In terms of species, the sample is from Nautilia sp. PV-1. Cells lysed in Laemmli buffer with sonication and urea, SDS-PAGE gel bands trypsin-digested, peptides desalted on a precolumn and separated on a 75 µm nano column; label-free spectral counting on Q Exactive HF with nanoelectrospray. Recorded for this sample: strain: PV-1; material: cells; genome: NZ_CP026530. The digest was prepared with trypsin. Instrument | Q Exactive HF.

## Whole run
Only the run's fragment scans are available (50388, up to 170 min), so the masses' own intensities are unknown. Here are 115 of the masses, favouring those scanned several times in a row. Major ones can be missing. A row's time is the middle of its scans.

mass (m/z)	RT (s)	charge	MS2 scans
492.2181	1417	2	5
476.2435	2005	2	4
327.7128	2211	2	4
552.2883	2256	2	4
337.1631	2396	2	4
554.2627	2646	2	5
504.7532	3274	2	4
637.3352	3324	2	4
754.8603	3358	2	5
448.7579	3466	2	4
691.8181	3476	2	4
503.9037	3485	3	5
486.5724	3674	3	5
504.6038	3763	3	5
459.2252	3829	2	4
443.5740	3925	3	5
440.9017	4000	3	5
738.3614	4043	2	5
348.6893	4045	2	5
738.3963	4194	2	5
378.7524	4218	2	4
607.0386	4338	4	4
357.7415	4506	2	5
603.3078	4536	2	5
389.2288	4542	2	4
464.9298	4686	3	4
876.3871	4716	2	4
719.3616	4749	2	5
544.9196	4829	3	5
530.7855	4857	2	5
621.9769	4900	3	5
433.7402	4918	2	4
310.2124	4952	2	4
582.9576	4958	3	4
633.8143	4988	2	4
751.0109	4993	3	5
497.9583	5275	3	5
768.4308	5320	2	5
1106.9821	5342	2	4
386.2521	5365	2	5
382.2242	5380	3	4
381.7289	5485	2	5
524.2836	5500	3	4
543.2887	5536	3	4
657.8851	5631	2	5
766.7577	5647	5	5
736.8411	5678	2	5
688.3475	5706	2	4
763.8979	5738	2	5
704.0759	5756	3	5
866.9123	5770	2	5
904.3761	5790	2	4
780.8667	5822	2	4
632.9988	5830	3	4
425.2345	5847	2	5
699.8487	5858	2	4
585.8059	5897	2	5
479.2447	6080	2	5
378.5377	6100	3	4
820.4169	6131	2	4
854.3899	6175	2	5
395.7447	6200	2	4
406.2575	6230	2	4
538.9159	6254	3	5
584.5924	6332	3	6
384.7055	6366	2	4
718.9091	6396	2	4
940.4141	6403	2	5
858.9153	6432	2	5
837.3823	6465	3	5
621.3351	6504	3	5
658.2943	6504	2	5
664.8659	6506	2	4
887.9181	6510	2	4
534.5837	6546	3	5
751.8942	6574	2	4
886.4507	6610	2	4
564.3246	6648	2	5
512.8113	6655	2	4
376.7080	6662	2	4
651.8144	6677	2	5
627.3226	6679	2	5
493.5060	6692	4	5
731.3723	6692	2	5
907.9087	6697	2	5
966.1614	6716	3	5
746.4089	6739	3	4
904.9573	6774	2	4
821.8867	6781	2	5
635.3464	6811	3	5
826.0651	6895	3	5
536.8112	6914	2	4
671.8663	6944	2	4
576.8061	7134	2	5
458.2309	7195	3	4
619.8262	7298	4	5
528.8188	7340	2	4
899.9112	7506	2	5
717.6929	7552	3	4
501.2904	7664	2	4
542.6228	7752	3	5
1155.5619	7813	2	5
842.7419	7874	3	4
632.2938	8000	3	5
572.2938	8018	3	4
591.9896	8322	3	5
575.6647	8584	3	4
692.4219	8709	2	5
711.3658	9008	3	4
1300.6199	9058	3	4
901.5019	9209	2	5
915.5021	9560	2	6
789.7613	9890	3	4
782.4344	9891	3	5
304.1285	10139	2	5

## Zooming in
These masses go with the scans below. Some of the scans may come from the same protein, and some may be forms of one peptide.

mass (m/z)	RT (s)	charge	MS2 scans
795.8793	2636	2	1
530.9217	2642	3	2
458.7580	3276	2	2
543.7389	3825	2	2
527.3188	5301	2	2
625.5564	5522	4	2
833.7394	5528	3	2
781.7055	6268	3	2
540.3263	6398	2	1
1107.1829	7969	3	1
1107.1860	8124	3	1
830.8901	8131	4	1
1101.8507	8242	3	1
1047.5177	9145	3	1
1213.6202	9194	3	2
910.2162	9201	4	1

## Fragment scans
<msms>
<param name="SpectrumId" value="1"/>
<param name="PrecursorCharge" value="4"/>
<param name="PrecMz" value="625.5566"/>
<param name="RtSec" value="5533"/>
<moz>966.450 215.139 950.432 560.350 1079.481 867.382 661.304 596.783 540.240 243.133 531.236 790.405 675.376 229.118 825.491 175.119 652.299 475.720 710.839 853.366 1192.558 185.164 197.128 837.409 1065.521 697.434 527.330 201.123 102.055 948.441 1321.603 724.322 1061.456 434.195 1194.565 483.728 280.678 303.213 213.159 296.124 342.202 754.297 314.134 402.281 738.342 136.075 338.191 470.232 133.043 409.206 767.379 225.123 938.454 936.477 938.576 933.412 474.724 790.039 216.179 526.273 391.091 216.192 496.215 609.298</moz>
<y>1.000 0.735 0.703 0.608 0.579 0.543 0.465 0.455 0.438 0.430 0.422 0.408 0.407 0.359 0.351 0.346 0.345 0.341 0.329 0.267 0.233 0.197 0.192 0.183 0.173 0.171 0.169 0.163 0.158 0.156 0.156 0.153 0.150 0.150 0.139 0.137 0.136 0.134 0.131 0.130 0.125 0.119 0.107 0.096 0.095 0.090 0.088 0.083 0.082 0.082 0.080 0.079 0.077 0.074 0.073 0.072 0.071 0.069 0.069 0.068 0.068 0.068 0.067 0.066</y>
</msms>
Putative IDs:
1. IETQHEEVLVEIEC[+57.0215]DDGTVKR, confident
Annotation: 102.06 -> immonium E; 133.04 -> immonium C(cam); 175.12 -> y1; 185.16 -> int(VL-CO); 201.12 -> int(TV); 213.16 -> int(VL); 215.14 -> a2; 225.12 -> b2-H2O; 229.12 -> int(EV); 243.13 -> b2; 280.68 -> y5^2; 303.21 -> y2; 338.19 -> y6^2; 342.20 -> int(EVL); 391.09 -> int(C[+57.0215]DD); 402.28 -> y3; 434.20 -> b7^2; 474.72 -> b8-H2O^2; 475.72 -> y8^2; 483.73 -> b8^2; 496.22 -> int(ETQH); 531.24 -> y9-H2O^2; 540.24 -> y9^2; 560.35 -> y5; 596.78 -> y10^2; 609.30 -> b5; 652.30 -> y11-H2O^2; 661.30 -> y11^2; 675.38 -> y6; 710.84 -> y12^2; 738.34 -> b6; 767.38 -> y13^2; 790.41 -> y7; 867.38 -> b7; 933.41 -> y8-NH3; 938.45 -> a8; 948.44 -> b8-H2O; 950.43 -> y8; 966.45 -> b8; 1061.46 -> y9-H2O; 1079.48 -> y9; 1192.56 -> y10; 1321.60 -> y11

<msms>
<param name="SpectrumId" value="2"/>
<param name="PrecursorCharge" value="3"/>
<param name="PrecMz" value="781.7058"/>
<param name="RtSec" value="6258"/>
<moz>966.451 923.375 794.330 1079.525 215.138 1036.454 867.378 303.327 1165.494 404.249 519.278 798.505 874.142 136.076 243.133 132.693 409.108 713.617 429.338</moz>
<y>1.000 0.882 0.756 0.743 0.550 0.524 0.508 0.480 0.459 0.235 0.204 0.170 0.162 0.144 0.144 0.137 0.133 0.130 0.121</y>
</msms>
Against scan 1, this peptide measures about 156.10 Da lighter. The peaks in common include that scan's b2, b7 and b8. Shifted by that mass: scan 1's y5 to 404.25 (y4 here), y6 to 519.28 (y5 here), y8 to 794.33 (y7 here), y9 to 923.38 (y8 here), y10 to 1036.45 (y9 here).
Putative IDs:
1. IETQHEEVLVEIEC[+57.0215]DDGTVK, confident
Annotation: 215.14 -> a2; 243.13 -> b2; 404.25 -> y4; 519.28 -> y5; 794.33 -> y7; 867.38 -> b7; 923.38 -> y8; 966.45 -> b8; 1036.45 -> y9; 1079.53 -> b9; 1165.49 -> y10

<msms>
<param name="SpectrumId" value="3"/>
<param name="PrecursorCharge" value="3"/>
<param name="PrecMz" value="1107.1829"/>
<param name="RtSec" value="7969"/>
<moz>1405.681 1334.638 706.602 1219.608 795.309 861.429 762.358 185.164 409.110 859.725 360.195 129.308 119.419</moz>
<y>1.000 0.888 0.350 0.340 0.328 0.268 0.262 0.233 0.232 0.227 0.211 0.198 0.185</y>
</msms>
Putative IDs:
1. VIM[+15.9949]QDC[+57.0215]GTHEGIEVTDIADGSTLVESLEER, possible
Annotation: 185.16 -> a2; 360.20 -> b3; 762.36 -> y6; 861.43 -> y7; 1219.61 -> y11; 1334.64 -> y12; 1405.68 -> y13

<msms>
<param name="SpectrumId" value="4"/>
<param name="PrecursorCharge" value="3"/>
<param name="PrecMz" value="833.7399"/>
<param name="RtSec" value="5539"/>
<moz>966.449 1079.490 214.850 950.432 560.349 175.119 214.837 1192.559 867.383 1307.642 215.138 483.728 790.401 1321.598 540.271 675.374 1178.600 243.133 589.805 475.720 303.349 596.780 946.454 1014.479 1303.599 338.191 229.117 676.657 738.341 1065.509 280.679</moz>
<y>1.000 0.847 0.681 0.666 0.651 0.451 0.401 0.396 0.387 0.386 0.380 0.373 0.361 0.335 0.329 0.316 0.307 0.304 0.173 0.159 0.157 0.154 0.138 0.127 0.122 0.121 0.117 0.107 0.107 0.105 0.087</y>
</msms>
The same neutral mass as scan 1, in a different charge state and at about the same time. Recurring here: scan 1's y6, y6^2, y7, y8, y8^2, y10, y10^2 and y11.
Putative IDs:
1. IETQHEEVLVEIEC[+57.0215]DDGTVKR, confident
Annotation: 175.12 -> y1; 215.14 -> a2; 229.12 -> int(EV); 243.13 -> b2; 280.68 -> y5^2; 338.19 -> y6^2; 475.72 -> y8^2; 483.73 -> b8^2; 540.27 -> b9^2; 560.35 -> y5; 589.81 -> b10^2; 596.78 -> y10^2; 675.37 -> y6; 738.34 -> b6; 790.40 -> y7; 867.38 -> b7; 950.43 -> y8; 966.45 -> b8; 1014.48 -> y17^2; 1178.60 -> b10; 1192.56 -> y10; 1303.60 -> y11-H2O; 1307.64 -> b11; 1321.60 -> y11

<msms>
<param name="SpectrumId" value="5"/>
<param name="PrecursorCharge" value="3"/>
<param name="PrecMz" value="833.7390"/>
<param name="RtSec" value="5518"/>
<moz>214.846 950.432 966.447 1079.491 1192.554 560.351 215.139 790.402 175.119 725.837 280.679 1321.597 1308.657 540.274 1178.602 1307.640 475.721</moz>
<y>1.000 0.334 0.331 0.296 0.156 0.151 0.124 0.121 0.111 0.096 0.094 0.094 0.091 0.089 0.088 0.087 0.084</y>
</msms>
The same neutral mass as scan 1, in a different charge state and at about the same time. Shared peaks include scan 1's y5, y5^2, y7, y8, y8^2, y9, y10 and y11.
Putative IDs:
1. IETQHEEVLVEIEC[+57.0215]DDGTVKR, probable
Annotation: 175.12 -> y1; 215.14 -> a2; 280.68 -> y5^2; 475.72 -> y8^2; 540.27 -> b9^2; 560.35 -> y5; 790.40 -> y7; 950.43 -> y8; 966.45 -> b8; 1079.49 -> y9; 1178.60 -> b10; 1192.55 -> y10; 1307.64 -> b11; 1321.60 -> y11

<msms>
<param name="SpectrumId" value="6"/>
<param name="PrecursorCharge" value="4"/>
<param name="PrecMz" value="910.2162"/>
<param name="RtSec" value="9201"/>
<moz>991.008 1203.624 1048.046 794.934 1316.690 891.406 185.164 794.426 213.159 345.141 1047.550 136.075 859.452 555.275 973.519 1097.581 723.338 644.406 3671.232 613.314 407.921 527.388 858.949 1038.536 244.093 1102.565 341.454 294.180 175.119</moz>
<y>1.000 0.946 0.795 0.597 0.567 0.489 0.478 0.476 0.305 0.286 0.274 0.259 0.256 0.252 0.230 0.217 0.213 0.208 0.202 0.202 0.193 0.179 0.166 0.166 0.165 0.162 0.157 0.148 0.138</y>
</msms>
Putative IDs:
1. VLADDVYDPITNEVLYTEGTLITEEEAKEIVR, probable
Annotation: 136.08 -> immonium Y; 175.12 -> y1; 185.16 -> a2; 213.16 -> b2; 244.09 -> int(NE); 345.14 -> int(TNE); 555.28 -> int(PITNE); 613.31 -> b6; 644.41 -> y5; 794.43 -> y14^2; 794.93 -> y14^2 iso1; 858.95 -> y15^2; 859.45 -> y15^2 iso1; 891.41 -> b8; 973.52 -> y8; 991.01 -> y17^2; 1038.54 -> y18-H2O^2; 1047.55 -> y18^2; 1102.57 -> y9; 1203.62 -> y10; 1316.69 -> y11

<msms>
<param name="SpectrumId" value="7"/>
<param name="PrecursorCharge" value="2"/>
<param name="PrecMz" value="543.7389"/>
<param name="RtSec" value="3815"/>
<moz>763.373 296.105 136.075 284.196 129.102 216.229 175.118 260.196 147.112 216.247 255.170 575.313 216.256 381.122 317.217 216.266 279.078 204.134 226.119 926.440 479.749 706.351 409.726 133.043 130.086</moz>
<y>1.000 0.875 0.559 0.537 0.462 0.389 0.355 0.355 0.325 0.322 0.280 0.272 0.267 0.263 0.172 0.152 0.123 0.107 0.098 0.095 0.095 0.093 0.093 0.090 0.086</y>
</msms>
Putative IDs:
1. C[+57.0215]YGMSLAER, confident
Annotation: 133.04 -> a1; 136.08 -> immonium Y; 175.12 -> y1; 296.11 -> a2; 381.12 -> b3; 575.31 -> y5; 706.35 -> y6; 763.37 -> y7; 926.44 -> y8

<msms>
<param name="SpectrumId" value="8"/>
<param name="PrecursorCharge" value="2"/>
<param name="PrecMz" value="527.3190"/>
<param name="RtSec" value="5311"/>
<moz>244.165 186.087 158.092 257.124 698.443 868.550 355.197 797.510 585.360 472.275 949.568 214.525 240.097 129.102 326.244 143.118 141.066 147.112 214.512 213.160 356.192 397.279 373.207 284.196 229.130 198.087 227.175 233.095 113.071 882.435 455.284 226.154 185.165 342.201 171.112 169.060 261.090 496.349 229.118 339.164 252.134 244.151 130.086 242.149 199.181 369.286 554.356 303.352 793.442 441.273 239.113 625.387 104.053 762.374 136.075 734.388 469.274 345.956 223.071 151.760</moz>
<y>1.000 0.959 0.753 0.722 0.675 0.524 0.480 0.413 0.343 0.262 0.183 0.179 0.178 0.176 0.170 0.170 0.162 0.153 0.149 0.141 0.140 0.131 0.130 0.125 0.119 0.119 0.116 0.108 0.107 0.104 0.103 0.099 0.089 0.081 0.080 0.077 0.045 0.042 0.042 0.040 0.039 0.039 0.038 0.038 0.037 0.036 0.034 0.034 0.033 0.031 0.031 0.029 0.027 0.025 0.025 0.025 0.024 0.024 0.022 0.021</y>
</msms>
Putative IDs:
1. NAAVLLVEPK, confident
Annotation: 129.10 -> y1-H2O; 130.09 -> y1-NH3; 143.12 -> int(AV-CO); 147.11 -> y1; 158.09 -> a2; 169.06 -> b2-NH3; 171.11 -> int(AV); 185.17 -> int(VL-CO); 186.09 -> b2; 199.18 -> int(LL-CO); 213.16 -> int(VL); 226.15 -> y2-H2O; 227.18 -> int(LL); 229.12 -> int(VE); 229.13 -> a3; 239.11 -> b3-H2O; 240.10 -> b3-NH3; 242.15 -> int(AAV); 244.17 -> y2; 257.12 -> b3; 284.20 -> int(AVL); 326.24 -> int(VLL); 339.16 -> b4-NH3; 342.20 -> int(LVE); 355.20 -> y3-H2O; 356.19 -> b4; 373.21 -> y3; 397.28 -> int(AVLL); 455.28 -> int(LLVE); 469.27 -> b5; 472.28 -> y4; 585.36 -> y5; 698.44 -> y6; 793.44 -> b8-NH3; 797.51 -> y7; 868.55 -> y8

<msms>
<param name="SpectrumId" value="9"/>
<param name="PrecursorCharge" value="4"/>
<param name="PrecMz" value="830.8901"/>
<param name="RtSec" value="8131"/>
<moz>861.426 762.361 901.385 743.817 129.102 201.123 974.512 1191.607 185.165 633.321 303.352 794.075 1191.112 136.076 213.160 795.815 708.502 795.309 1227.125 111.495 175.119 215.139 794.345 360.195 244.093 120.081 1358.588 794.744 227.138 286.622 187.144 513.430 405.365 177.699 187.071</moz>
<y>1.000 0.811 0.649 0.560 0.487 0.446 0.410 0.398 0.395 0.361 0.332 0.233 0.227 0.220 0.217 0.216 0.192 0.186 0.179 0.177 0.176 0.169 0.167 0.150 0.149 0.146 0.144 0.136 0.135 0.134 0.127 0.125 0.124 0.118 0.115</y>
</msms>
Putative IDs:
1. VIM[+15.9949]QDC[+57.0215]GTHEGIEVTDIADGSTLVESLEER selected as M+1, probable
Annotation: 175.12 -> y1; 185.17 -> a2; 187.07 -> int(EG); 187.14 -> int(TL-CO); 201.12 -> int(VT); 213.16 -> b2; 215.14 -> int(TL); 244.09 -> int(QD); 360.20 -> b3; 633.32 -> y5; 743.82 -> b13^2; 762.36 -> y6; 861.43 -> y7; 901.39 -> b16^2; 974.51 -> y8

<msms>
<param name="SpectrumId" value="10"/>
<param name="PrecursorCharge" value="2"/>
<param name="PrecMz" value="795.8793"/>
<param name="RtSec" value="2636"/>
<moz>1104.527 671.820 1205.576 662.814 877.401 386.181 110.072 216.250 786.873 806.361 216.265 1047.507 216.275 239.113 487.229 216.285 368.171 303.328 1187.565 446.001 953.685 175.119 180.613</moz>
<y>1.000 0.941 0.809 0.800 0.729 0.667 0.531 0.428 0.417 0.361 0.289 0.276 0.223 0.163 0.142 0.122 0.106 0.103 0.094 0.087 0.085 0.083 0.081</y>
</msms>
Putative IDs:
1. TFHTGGIAGSTQEER, confident
Annotation: 110.07 -> immonium H; 175.12 -> y1; 239.11 -> int(HT); 368.17 -> b3-H2O; 386.18 -> b3; 487.23 -> b4; 662.81 -> y13-H2O^2; 671.82 -> y13^2; 786.87 -> precursor-H2O^2; 806.36 -> y7; 877.40 -> y8; 1047.51 -> y10; 1104.53 -> y11; 1187.57 -> y12-H2O; 1205.58 -> y12

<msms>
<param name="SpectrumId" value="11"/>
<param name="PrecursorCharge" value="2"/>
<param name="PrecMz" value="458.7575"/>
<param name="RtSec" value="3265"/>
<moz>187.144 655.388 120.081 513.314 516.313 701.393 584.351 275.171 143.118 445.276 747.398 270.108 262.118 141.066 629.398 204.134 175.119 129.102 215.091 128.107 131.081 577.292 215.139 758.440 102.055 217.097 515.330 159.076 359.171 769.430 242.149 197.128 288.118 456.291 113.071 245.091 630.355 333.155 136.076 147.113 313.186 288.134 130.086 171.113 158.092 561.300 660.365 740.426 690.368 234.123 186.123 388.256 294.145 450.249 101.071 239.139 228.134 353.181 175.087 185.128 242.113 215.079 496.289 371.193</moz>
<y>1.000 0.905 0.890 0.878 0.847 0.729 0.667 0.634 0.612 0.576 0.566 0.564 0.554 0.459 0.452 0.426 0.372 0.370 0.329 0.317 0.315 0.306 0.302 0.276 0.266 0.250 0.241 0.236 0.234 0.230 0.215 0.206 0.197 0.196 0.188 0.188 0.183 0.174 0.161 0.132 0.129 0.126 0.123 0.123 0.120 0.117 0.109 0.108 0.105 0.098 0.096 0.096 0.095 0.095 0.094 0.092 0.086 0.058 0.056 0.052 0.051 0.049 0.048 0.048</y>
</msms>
Putative IDs:
1. GTELAGIAGK, confident
Annotation: 102.06 -> immonium E; 129.10 -> y1-H2O; 130.09 -> y1-NH3; 131.08 -> a2; 141.07 -> b2-H2O; 147.11 -> y1; 159.08 -> b2; 186.12 -> y2-H2O; 204.13 -> y2; 242.15 -> int(LAG); 270.11 -> b3-H2O; 275.17 -> y3; 288.12 -> b3; 313.19 -> int(AGIA); 371.19 -> int(ELAG); 388.26 -> y4; 445.28 -> y5; 450.25 -> precursor-NH3^2; 516.31 -> y6; 629.40 -> y7; 740.43 -> y8-H2O; 758.44 -> y8
Probable second peptide in the scan: FNAAGPIAR, charge 2, m/z 458.75; its peaks: 175.12 -> y1; 262.12 -> b2; 333.16 -> b3; 456.29 -> y4; 513.31 -> y5; 584.35 -> y6; 655.39 -> y7; 769.43 -> y8

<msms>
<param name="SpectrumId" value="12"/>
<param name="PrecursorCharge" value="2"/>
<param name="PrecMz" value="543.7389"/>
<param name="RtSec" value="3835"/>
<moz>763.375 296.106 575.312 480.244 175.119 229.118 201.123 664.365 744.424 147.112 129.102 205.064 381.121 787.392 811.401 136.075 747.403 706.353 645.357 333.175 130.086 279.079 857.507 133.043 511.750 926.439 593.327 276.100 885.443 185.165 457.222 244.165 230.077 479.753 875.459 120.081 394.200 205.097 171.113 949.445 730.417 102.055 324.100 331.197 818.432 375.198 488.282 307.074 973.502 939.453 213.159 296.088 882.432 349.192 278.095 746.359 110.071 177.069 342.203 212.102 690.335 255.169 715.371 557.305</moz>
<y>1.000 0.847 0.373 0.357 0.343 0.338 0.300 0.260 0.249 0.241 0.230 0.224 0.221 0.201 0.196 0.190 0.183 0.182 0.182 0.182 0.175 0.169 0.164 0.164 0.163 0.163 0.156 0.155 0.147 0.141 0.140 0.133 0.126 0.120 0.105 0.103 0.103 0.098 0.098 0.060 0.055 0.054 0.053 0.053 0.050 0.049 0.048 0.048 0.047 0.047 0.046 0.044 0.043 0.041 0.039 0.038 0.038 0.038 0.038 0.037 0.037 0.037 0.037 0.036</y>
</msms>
The same precursor as scan 7 and at about the same time. The peaks in common include scan 7's b3, y1, y5, y6, y7 and y8.
Putative IDs:
1. C[+57.0215]YGMSLAER, confident
Annotation: 102.06 -> immonium E; 133.04 -> a1; 136.08 -> immonium Y; 175.12 -> y1; 296.11 -> a2; 324.10 -> b2; 375.20 -> y3; 381.12 -> b3; 488.28 -> y4; 557.31 -> y5-H2O; 575.31 -> y5; 706.35 -> y6; 763.38 -> y7; 926.44 -> y8
Probable second peptide in the scan: M[+15.9949]GAM[+15.9949]ALFGEK, charge 2, m/z 543.75; its peaks: 147.11 -> y1; 205.06 -> b2; 276.10 -> b3; 333.18 -> y3; 480.24 -> y4; 593.33 -> y5; 664.37 -> y6; 811.40 -> y7; 882.43 -> y8; 939.45 -> y9

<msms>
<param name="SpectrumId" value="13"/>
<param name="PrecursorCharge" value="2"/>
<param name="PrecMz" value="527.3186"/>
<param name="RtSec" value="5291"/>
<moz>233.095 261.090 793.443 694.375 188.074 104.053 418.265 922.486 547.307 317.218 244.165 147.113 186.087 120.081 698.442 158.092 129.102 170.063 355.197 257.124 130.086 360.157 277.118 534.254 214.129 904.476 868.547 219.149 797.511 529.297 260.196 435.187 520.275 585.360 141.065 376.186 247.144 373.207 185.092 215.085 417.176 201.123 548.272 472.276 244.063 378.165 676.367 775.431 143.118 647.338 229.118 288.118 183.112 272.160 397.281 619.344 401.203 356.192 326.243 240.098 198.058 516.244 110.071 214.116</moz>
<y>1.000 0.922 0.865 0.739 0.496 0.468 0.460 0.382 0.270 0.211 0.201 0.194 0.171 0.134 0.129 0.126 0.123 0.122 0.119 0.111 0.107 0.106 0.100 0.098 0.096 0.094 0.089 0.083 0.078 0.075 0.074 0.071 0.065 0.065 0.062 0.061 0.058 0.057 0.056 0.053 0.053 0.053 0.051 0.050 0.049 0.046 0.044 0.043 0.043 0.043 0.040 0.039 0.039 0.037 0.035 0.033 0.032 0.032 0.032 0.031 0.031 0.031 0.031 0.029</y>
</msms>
The same precursor as scan 8 and at about the same time. Shared peaks include that scan's y1, y2, y3, y4, y5, y6, y7 and y8.
Putative IDs:
1. NAAVLLVEPK, confident
Annotation: 129.10 -> y1-H2O; 130.09 -> y1-NH3; 147.11 -> y1; 158.09 -> a2; 186.09 -> b2; 240.10 -> b3-NH3; 244.17 -> y2; 257.12 -> b3; 326.24 -> int(VLL); 355.20 -> y3-H2O; 356.19 -> b4; 373.21 -> y3; 397.28 -> int(AVLL); 472.28 -> y4; 585.36 -> y5; 698.44 -> y6; 793.44 -> b8-NH3; 797.51 -> y7; 868.55 -> y8
Probable second peptide in the scan: MEVFETGIK, charge 2, m/z 527.27; its peaks: 260.20 -> y2; 261.09 -> b2; 317.22 -> y3; 360.16 -> b3; 418.27 -> y4; 547.31 -> y5; 694.38 -> y6; 922.49 -> y8

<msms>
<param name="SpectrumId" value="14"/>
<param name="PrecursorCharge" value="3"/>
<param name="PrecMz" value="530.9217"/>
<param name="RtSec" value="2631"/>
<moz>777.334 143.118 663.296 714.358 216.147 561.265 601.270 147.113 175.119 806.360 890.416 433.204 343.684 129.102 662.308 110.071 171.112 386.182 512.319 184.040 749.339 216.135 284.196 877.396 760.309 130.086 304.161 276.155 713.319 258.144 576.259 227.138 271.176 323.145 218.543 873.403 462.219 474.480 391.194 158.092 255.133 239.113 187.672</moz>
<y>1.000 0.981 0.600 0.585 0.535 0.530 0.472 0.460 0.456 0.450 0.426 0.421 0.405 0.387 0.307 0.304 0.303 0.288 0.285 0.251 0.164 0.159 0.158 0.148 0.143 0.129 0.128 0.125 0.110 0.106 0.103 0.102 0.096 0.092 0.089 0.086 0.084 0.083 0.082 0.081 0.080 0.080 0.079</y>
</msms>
The same neutral mass as scan 10, at another charge and at about the same time. Shared peaks include that scan's b3, y1, y7 and y8.
Putative IDs:
1. TFHTGGIAGSTQEER, confident
Annotation: 110.07 -> immonium H; 143.12 -> int(GI-CO); 158.09 -> y1-NH3; 171.11 -> int(GI); 175.12 -> y1; 239.11 -> int(HT); 304.16 -> y2; 323.15 -> y5-NH3^2; 386.18 -> b3; 433.20 -> y3; 561.27 -> y4; 601.27 -> b6; 662.31 -> y5; 714.36 -> b7; 749.34 -> y6; 806.36 -> y7; 877.40 -> y8

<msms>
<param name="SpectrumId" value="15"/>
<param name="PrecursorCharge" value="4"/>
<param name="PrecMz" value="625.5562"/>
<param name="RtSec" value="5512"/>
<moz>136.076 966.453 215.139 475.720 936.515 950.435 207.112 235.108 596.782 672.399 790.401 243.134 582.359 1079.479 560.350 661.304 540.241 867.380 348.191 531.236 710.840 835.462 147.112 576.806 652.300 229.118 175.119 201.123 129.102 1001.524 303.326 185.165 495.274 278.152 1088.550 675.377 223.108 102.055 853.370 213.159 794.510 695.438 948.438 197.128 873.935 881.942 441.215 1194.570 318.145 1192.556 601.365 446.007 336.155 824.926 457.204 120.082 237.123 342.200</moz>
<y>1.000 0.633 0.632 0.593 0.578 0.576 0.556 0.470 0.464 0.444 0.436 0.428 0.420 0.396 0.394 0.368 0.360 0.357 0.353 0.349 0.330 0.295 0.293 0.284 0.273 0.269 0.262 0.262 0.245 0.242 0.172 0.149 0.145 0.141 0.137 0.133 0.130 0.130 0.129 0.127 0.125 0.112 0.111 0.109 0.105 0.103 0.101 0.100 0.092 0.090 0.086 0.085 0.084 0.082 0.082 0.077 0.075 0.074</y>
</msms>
Same neutral mass as scan 5, in a different charge state and at about the same time. Recurring here: that scan's b8, y1, y5, y7, y8, y8^2, y9 and y10.
Putative IDs:
1. IETQHEEVLVEIEC[+57.0215]DDGTVKR, confident
Annotation: 102.06 -> immonium E; 175.12 -> y1; 185.17 -> int(VL-CO); 201.12 -> int(TV); 213.16 -> int(VL); 215.14 -> a2; 229.12 -> int(EV); 243.13 -> b2; 342.20 -> int(EVL); 475.72 -> y8^2; 531.24 -> y9-H2O^2; 540.24 -> y9^2; 560.35 -> y5; 596.78 -> y10^2; 652.30 -> y11-H2O^2; 661.30 -> y11^2; 675.38 -> y6; 710.84 -> y12^2; 790.40 -> y7; 867.38 -> b7; 948.44 -> b8-H2O; 950.44 -> y8; 966.45 -> b8; 1079.48 -> y9; 1192.56 -> y10

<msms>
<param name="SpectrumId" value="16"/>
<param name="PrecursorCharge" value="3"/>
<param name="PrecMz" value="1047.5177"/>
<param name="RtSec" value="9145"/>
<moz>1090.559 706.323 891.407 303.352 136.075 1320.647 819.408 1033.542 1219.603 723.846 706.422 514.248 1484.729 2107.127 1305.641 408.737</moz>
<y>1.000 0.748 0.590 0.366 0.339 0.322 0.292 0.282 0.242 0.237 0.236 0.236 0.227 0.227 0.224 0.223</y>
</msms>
Putative IDs:
1. VLADDVYDPITNEVLYTEGTLITEEEAK, probable
Annotation: 136.08 -> immonium Y; 514.25 -> b5; 706.32 -> y6; 819.41 -> y7; 891.41 -> b8; 1033.54 -> y9; 1090.56 -> y10; 1219.60 -> y11; 1305.64 -> y23-NH3^2; 1320.65 -> y12

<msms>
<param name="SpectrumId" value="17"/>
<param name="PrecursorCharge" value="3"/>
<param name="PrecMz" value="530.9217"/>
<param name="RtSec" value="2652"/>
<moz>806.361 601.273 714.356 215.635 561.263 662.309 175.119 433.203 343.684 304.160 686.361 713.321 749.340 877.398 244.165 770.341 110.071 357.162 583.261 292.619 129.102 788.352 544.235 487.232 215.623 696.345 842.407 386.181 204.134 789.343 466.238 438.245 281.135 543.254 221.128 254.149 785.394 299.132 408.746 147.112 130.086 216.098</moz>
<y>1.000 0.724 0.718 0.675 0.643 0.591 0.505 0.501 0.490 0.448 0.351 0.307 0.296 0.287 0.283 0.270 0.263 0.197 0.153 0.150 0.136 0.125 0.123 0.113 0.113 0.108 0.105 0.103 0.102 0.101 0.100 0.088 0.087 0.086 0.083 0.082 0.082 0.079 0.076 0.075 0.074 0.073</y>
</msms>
The same precursor as scan 14 and at about the same time. The peaks in common include that scan's y1, y2, y3, y4, y5, y6, y7 and y8.
Putative IDs:
1. TFHTGGIAGSTQEER, confident
Annotation: 110.07 -> immonium H; 175.12 -> y1; 216.10 -> int(TGG); 221.13 -> a2; 281.14 -> y4^2; 304.16 -> y2; 386.18 -> b3; 433.20 -> y3; 487.23 -> b4; 543.25 -> y4-H2O; 544.24 -> y4-NH3; 561.26 -> y4; 583.26 -> b6-H2O; 601.27 -> b6; 662.31 -> y5; 686.36 -> a7; 696.35 -> b7-H2O; 714.36 -> b7; 749.34 -> y6; 785.39 -> b8; 788.35 -> y7-H2O; 789.34 -> y7-NH3; 806.36 -> y7; 842.41 -> b9; 877.40 -> y8

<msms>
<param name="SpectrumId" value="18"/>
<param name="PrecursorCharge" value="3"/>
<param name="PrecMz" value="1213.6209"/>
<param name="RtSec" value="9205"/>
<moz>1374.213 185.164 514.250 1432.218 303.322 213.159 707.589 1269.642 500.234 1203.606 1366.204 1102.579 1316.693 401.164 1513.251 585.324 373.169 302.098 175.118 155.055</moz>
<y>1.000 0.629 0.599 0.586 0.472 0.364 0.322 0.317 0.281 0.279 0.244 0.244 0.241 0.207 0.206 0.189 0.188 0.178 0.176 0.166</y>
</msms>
Putative IDs:
1. VLADDVYDPITNEVLYTEGTLITEEEAKEIVR selected as M+1, probable
Annotation: 175.12 -> y1; 185.16 -> a2; 213.16 -> b2; 302.10 -> int(ADD); 401.16 -> int(ADDV); 514.25 -> b5; 1102.58 -> y9; 1203.61 -> y10; 1316.69 -> y11; 1374.21 -> y24^2; 1513.25 -> y26^2

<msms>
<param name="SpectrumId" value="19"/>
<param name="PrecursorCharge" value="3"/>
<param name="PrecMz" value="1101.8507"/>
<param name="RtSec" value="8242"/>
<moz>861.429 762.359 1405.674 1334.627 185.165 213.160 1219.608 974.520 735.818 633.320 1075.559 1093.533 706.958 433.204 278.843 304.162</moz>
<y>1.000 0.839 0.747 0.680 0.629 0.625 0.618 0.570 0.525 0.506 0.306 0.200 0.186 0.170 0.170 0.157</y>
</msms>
Putative IDs:
1. VIMQDC[+57.0215]GTHEGIEVTDIADGSTLVESLEER, probable
Annotation: 185.17 -> a2; 213.16 -> b2; 304.16 -> y2; 433.20 -> y3; 633.32 -> y5; 735.82 -> b13^2; 762.36 -> y6; 861.43 -> y7; 974.52 -> y8; 1075.56 -> y9; 1219.61 -> y11; 1334.63 -> y12; 1405.67 -> y13

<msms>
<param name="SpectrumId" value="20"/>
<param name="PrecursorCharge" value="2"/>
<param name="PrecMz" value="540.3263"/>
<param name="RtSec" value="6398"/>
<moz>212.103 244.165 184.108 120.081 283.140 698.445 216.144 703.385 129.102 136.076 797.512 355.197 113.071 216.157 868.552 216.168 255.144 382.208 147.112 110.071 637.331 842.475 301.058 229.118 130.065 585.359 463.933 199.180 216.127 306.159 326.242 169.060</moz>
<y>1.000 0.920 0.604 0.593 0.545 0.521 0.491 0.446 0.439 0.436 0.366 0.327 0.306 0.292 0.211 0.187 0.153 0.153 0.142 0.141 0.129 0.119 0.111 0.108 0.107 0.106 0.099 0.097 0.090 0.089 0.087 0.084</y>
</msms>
Against scan 8, this peptide measures about 26.01 Da heavier. Recurring here: that scan's y1, y2, y5, y6, y7 and y8. Moved by the same mass: that scan's b2 to 212.10, b3 to 283.14, b4 to 382.21.
Putative IDs:
1. [+26.0157]-NAAVLLVEPK, probable
Annotation: 113.07 -> a1; 129.10 -> y1-H2O; 147.11 -> y1; 184.11 -> a2; 212.10 -> b2; 229.12 -> int(VE); 244.17 -> y2; 255.14 -> a3; 283.14 -> b3; 326.24 -> int(VLL); 355.20 -> y3-H2O; 382.21 -> b4; 585.36 -> y5; 698.45 -> y6; 797.51 -> y7; 868.55 -> y8

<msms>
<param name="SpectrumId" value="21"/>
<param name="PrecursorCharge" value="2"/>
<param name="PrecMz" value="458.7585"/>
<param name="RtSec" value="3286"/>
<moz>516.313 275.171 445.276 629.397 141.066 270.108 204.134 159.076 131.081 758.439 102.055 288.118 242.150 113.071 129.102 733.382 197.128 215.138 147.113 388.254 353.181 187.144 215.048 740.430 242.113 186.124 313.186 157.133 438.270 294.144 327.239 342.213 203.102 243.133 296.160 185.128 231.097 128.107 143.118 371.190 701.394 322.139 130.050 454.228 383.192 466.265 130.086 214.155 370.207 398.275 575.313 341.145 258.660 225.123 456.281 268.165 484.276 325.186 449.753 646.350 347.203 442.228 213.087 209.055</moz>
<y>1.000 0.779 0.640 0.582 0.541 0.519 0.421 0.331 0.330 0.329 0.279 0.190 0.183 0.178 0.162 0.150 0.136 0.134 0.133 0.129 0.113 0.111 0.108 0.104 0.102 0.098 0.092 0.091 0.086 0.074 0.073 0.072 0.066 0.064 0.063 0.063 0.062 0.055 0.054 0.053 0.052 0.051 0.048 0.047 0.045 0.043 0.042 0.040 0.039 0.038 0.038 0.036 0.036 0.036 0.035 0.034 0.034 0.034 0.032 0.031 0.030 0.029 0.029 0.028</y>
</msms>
The same precursor as scan 11 and at about the same time. Shared peaks include scan 11's y1, y2, y3, y4, y5, y6, y7 and y8.
Putative IDs:
1. GTELAGIAGK, confident
Annotation: 102.06 -> immonium E; 129.10 -> y1-H2O; 130.09 -> y1-NH3; 131.08 -> a2; 141.07 -> b2-H2O; 147.11 -> y1; 157.13 -> int(LA-CO); 159.08 -> b2; 185.13 -> int(LA); 186.12 -> y2-H2O; 203.10 -> int(TE-CO); 204.13 -> y2; 213.09 -> int(TE-H2O); 215.14 -> int(EL-CO); 225.12 -> int(EL-H2O); 231.10 -> int(TE); 242.15 -> int(LAG); 243.13 -> int(EL); 258.66 -> y6^2; 270.11 -> b3-H2O; 275.17 -> y3; 288.12 -> b3; 313.19 -> int(AGIA); 371.19 -> int(ELAG); 383.19 -> b4-H2O; 388.25 -> y4; 445.28 -> y5; 449.75 -> precursor-H2O^2; 454.23 -> b5-H2O; 516.31 -> y6; 629.40 -> y7; 740.43 -> y8-H2O; 758.44 -> y8

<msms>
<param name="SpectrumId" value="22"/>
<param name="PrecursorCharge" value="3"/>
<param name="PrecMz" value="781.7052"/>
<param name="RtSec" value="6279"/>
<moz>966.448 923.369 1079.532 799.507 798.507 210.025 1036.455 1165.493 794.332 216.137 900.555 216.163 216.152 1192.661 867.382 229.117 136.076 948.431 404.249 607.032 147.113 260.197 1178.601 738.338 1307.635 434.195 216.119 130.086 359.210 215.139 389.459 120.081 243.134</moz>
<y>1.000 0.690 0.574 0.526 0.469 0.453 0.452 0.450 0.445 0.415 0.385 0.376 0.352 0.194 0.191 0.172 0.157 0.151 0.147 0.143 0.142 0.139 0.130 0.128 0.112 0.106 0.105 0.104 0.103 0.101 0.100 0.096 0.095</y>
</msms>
Same precursor as scan 2 and at about the same time. Shared peaks include scan 2's b7, b8, b9, y4, y7, y8, y9 and y10.
Putative IDs:
1. IETQHEEVLVEIEC[+57.0215]DDGTVK, confident
Annotation: 130.09 -> y1-NH3; 147.11 -> y1; 215.14 -> a2; 229.12 -> int(EV); 243.13 -> b2; 404.25 -> y4; 434.20 -> b7^2; 738.34 -> b6; 794.33 -> y7; 867.38 -> b7; 923.37 -> y8; 948.43 -> b8-H2O; 966.45 -> b8; 1036.46 -> y9; 1079.53 -> b9; 1165.49 -> y10; 1178.60 -> b10; 1307.64 -> b11

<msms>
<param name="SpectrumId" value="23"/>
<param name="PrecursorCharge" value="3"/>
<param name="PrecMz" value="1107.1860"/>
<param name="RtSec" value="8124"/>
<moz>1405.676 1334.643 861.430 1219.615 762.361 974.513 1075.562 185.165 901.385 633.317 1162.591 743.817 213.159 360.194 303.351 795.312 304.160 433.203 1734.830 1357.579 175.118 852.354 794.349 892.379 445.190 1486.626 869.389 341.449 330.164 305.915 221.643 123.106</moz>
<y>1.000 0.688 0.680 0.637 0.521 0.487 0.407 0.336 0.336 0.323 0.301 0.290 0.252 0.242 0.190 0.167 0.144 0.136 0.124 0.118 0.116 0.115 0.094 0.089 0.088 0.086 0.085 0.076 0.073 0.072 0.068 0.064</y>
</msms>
Compared with scan 19, the neutral mass is about 16.01 Da heavier. Recurring here: that scan's y5, y6, y7, y8, y9, y11, y12 and y13. Shifted by that mass, divided by the ion's charge: that scan's b13^2 to 743.82.
Putative IDs:
1. VIM[+15.9949]QDC[+57.0215]GTHEGIEVTDIADGSTLVESLEER, confident
Annotation: 175.12 -> y1; 185.17 -> a2; 213.16 -> b2; 304.16 -> y2; 330.16 -> int(EVT); 360.19 -> b3; 433.20 -> y3; 445.19 -> int(EVTD); 633.32 -> y5; 743.82 -> b13^2; 762.36 -> y6; 861.43 -> y7; 892.38 -> b16-H2O^2; 901.39 -> b16^2; 974.51 -> y8; 1075.56 -> y9; 1162.59 -> y10; 1219.62 -> y11; 1334.64 -> y12; 1357.58 -> b12; 1405.68 -> y13; 1486.63 -> b13; 1734.83 -> y16

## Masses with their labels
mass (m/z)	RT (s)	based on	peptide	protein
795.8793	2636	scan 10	TFHTGGIAGSTQEER	rpoC
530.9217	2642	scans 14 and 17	TFHTGGIAGSTQEER	rpoC
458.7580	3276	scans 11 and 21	GTELAGIAGK	rpoC
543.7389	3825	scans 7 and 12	C[+57.0215]YGMSLAER	rpoC
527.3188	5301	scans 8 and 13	NAAVLLVEPK	rpoC
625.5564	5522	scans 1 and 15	IETQHEEVLVEIEC[+57.0215]DDGTVKR	rpoC
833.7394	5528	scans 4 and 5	IETQHEEVLVEIEC[+57.0215]DDGTVKR	rpoC
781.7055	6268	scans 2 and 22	IETQHEEVLVEIEC[+57.0215]DDGTVK	rpoC
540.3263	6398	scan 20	[+26.0157]-NAAVLLVEPK	rpoC
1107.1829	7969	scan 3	VIM[+15.9949]QDC[+57.0215]GTHEGIEVTDIADGSTLVESLEER (uncertain)	rpoC, if the peptide is right
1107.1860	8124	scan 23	VIM[+15.9949]QDC[+57.0215]GTHEGIEVTDIADGSTLVESLEER	rpoC
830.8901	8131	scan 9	VIM[+15.9949]QDC[+57.0215]GTHEGIEVTDIADGSTLVESLEER selected as M+1	rpoC
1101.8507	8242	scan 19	VIMQDC[+57.0215]GTHEGIEVTDIADGSTLVESLEER	rpoC
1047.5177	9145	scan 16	VLADDVYDPITNEVLYTEGTLITEEEAK	rpoC
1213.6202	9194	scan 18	VLADDVYDPITNEVLYTEGTLITEEEAKEIVR selected as M+1	rpoC
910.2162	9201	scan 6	VLADDVYDPITNEVLYTEGTLITEEEAKEIVR	rpoC

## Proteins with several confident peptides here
- Scans 1, 2, 4, 5, 6, 7, 8, 9, 10, 11, 12, 13, 14, 15, 16, 17, 18, 19, 20, 21, 22 and 23: 9 peptides of DNA-directed RNA polymerase subunit beta' (rpoC, B9L7J7, Nautilia profundicola). These scans cover residues 789-818, 823-854, 878-886, 914-928, 959-968, 979-999 and 1010-1019 of its 1500 residues. Scan 3 may belong here too.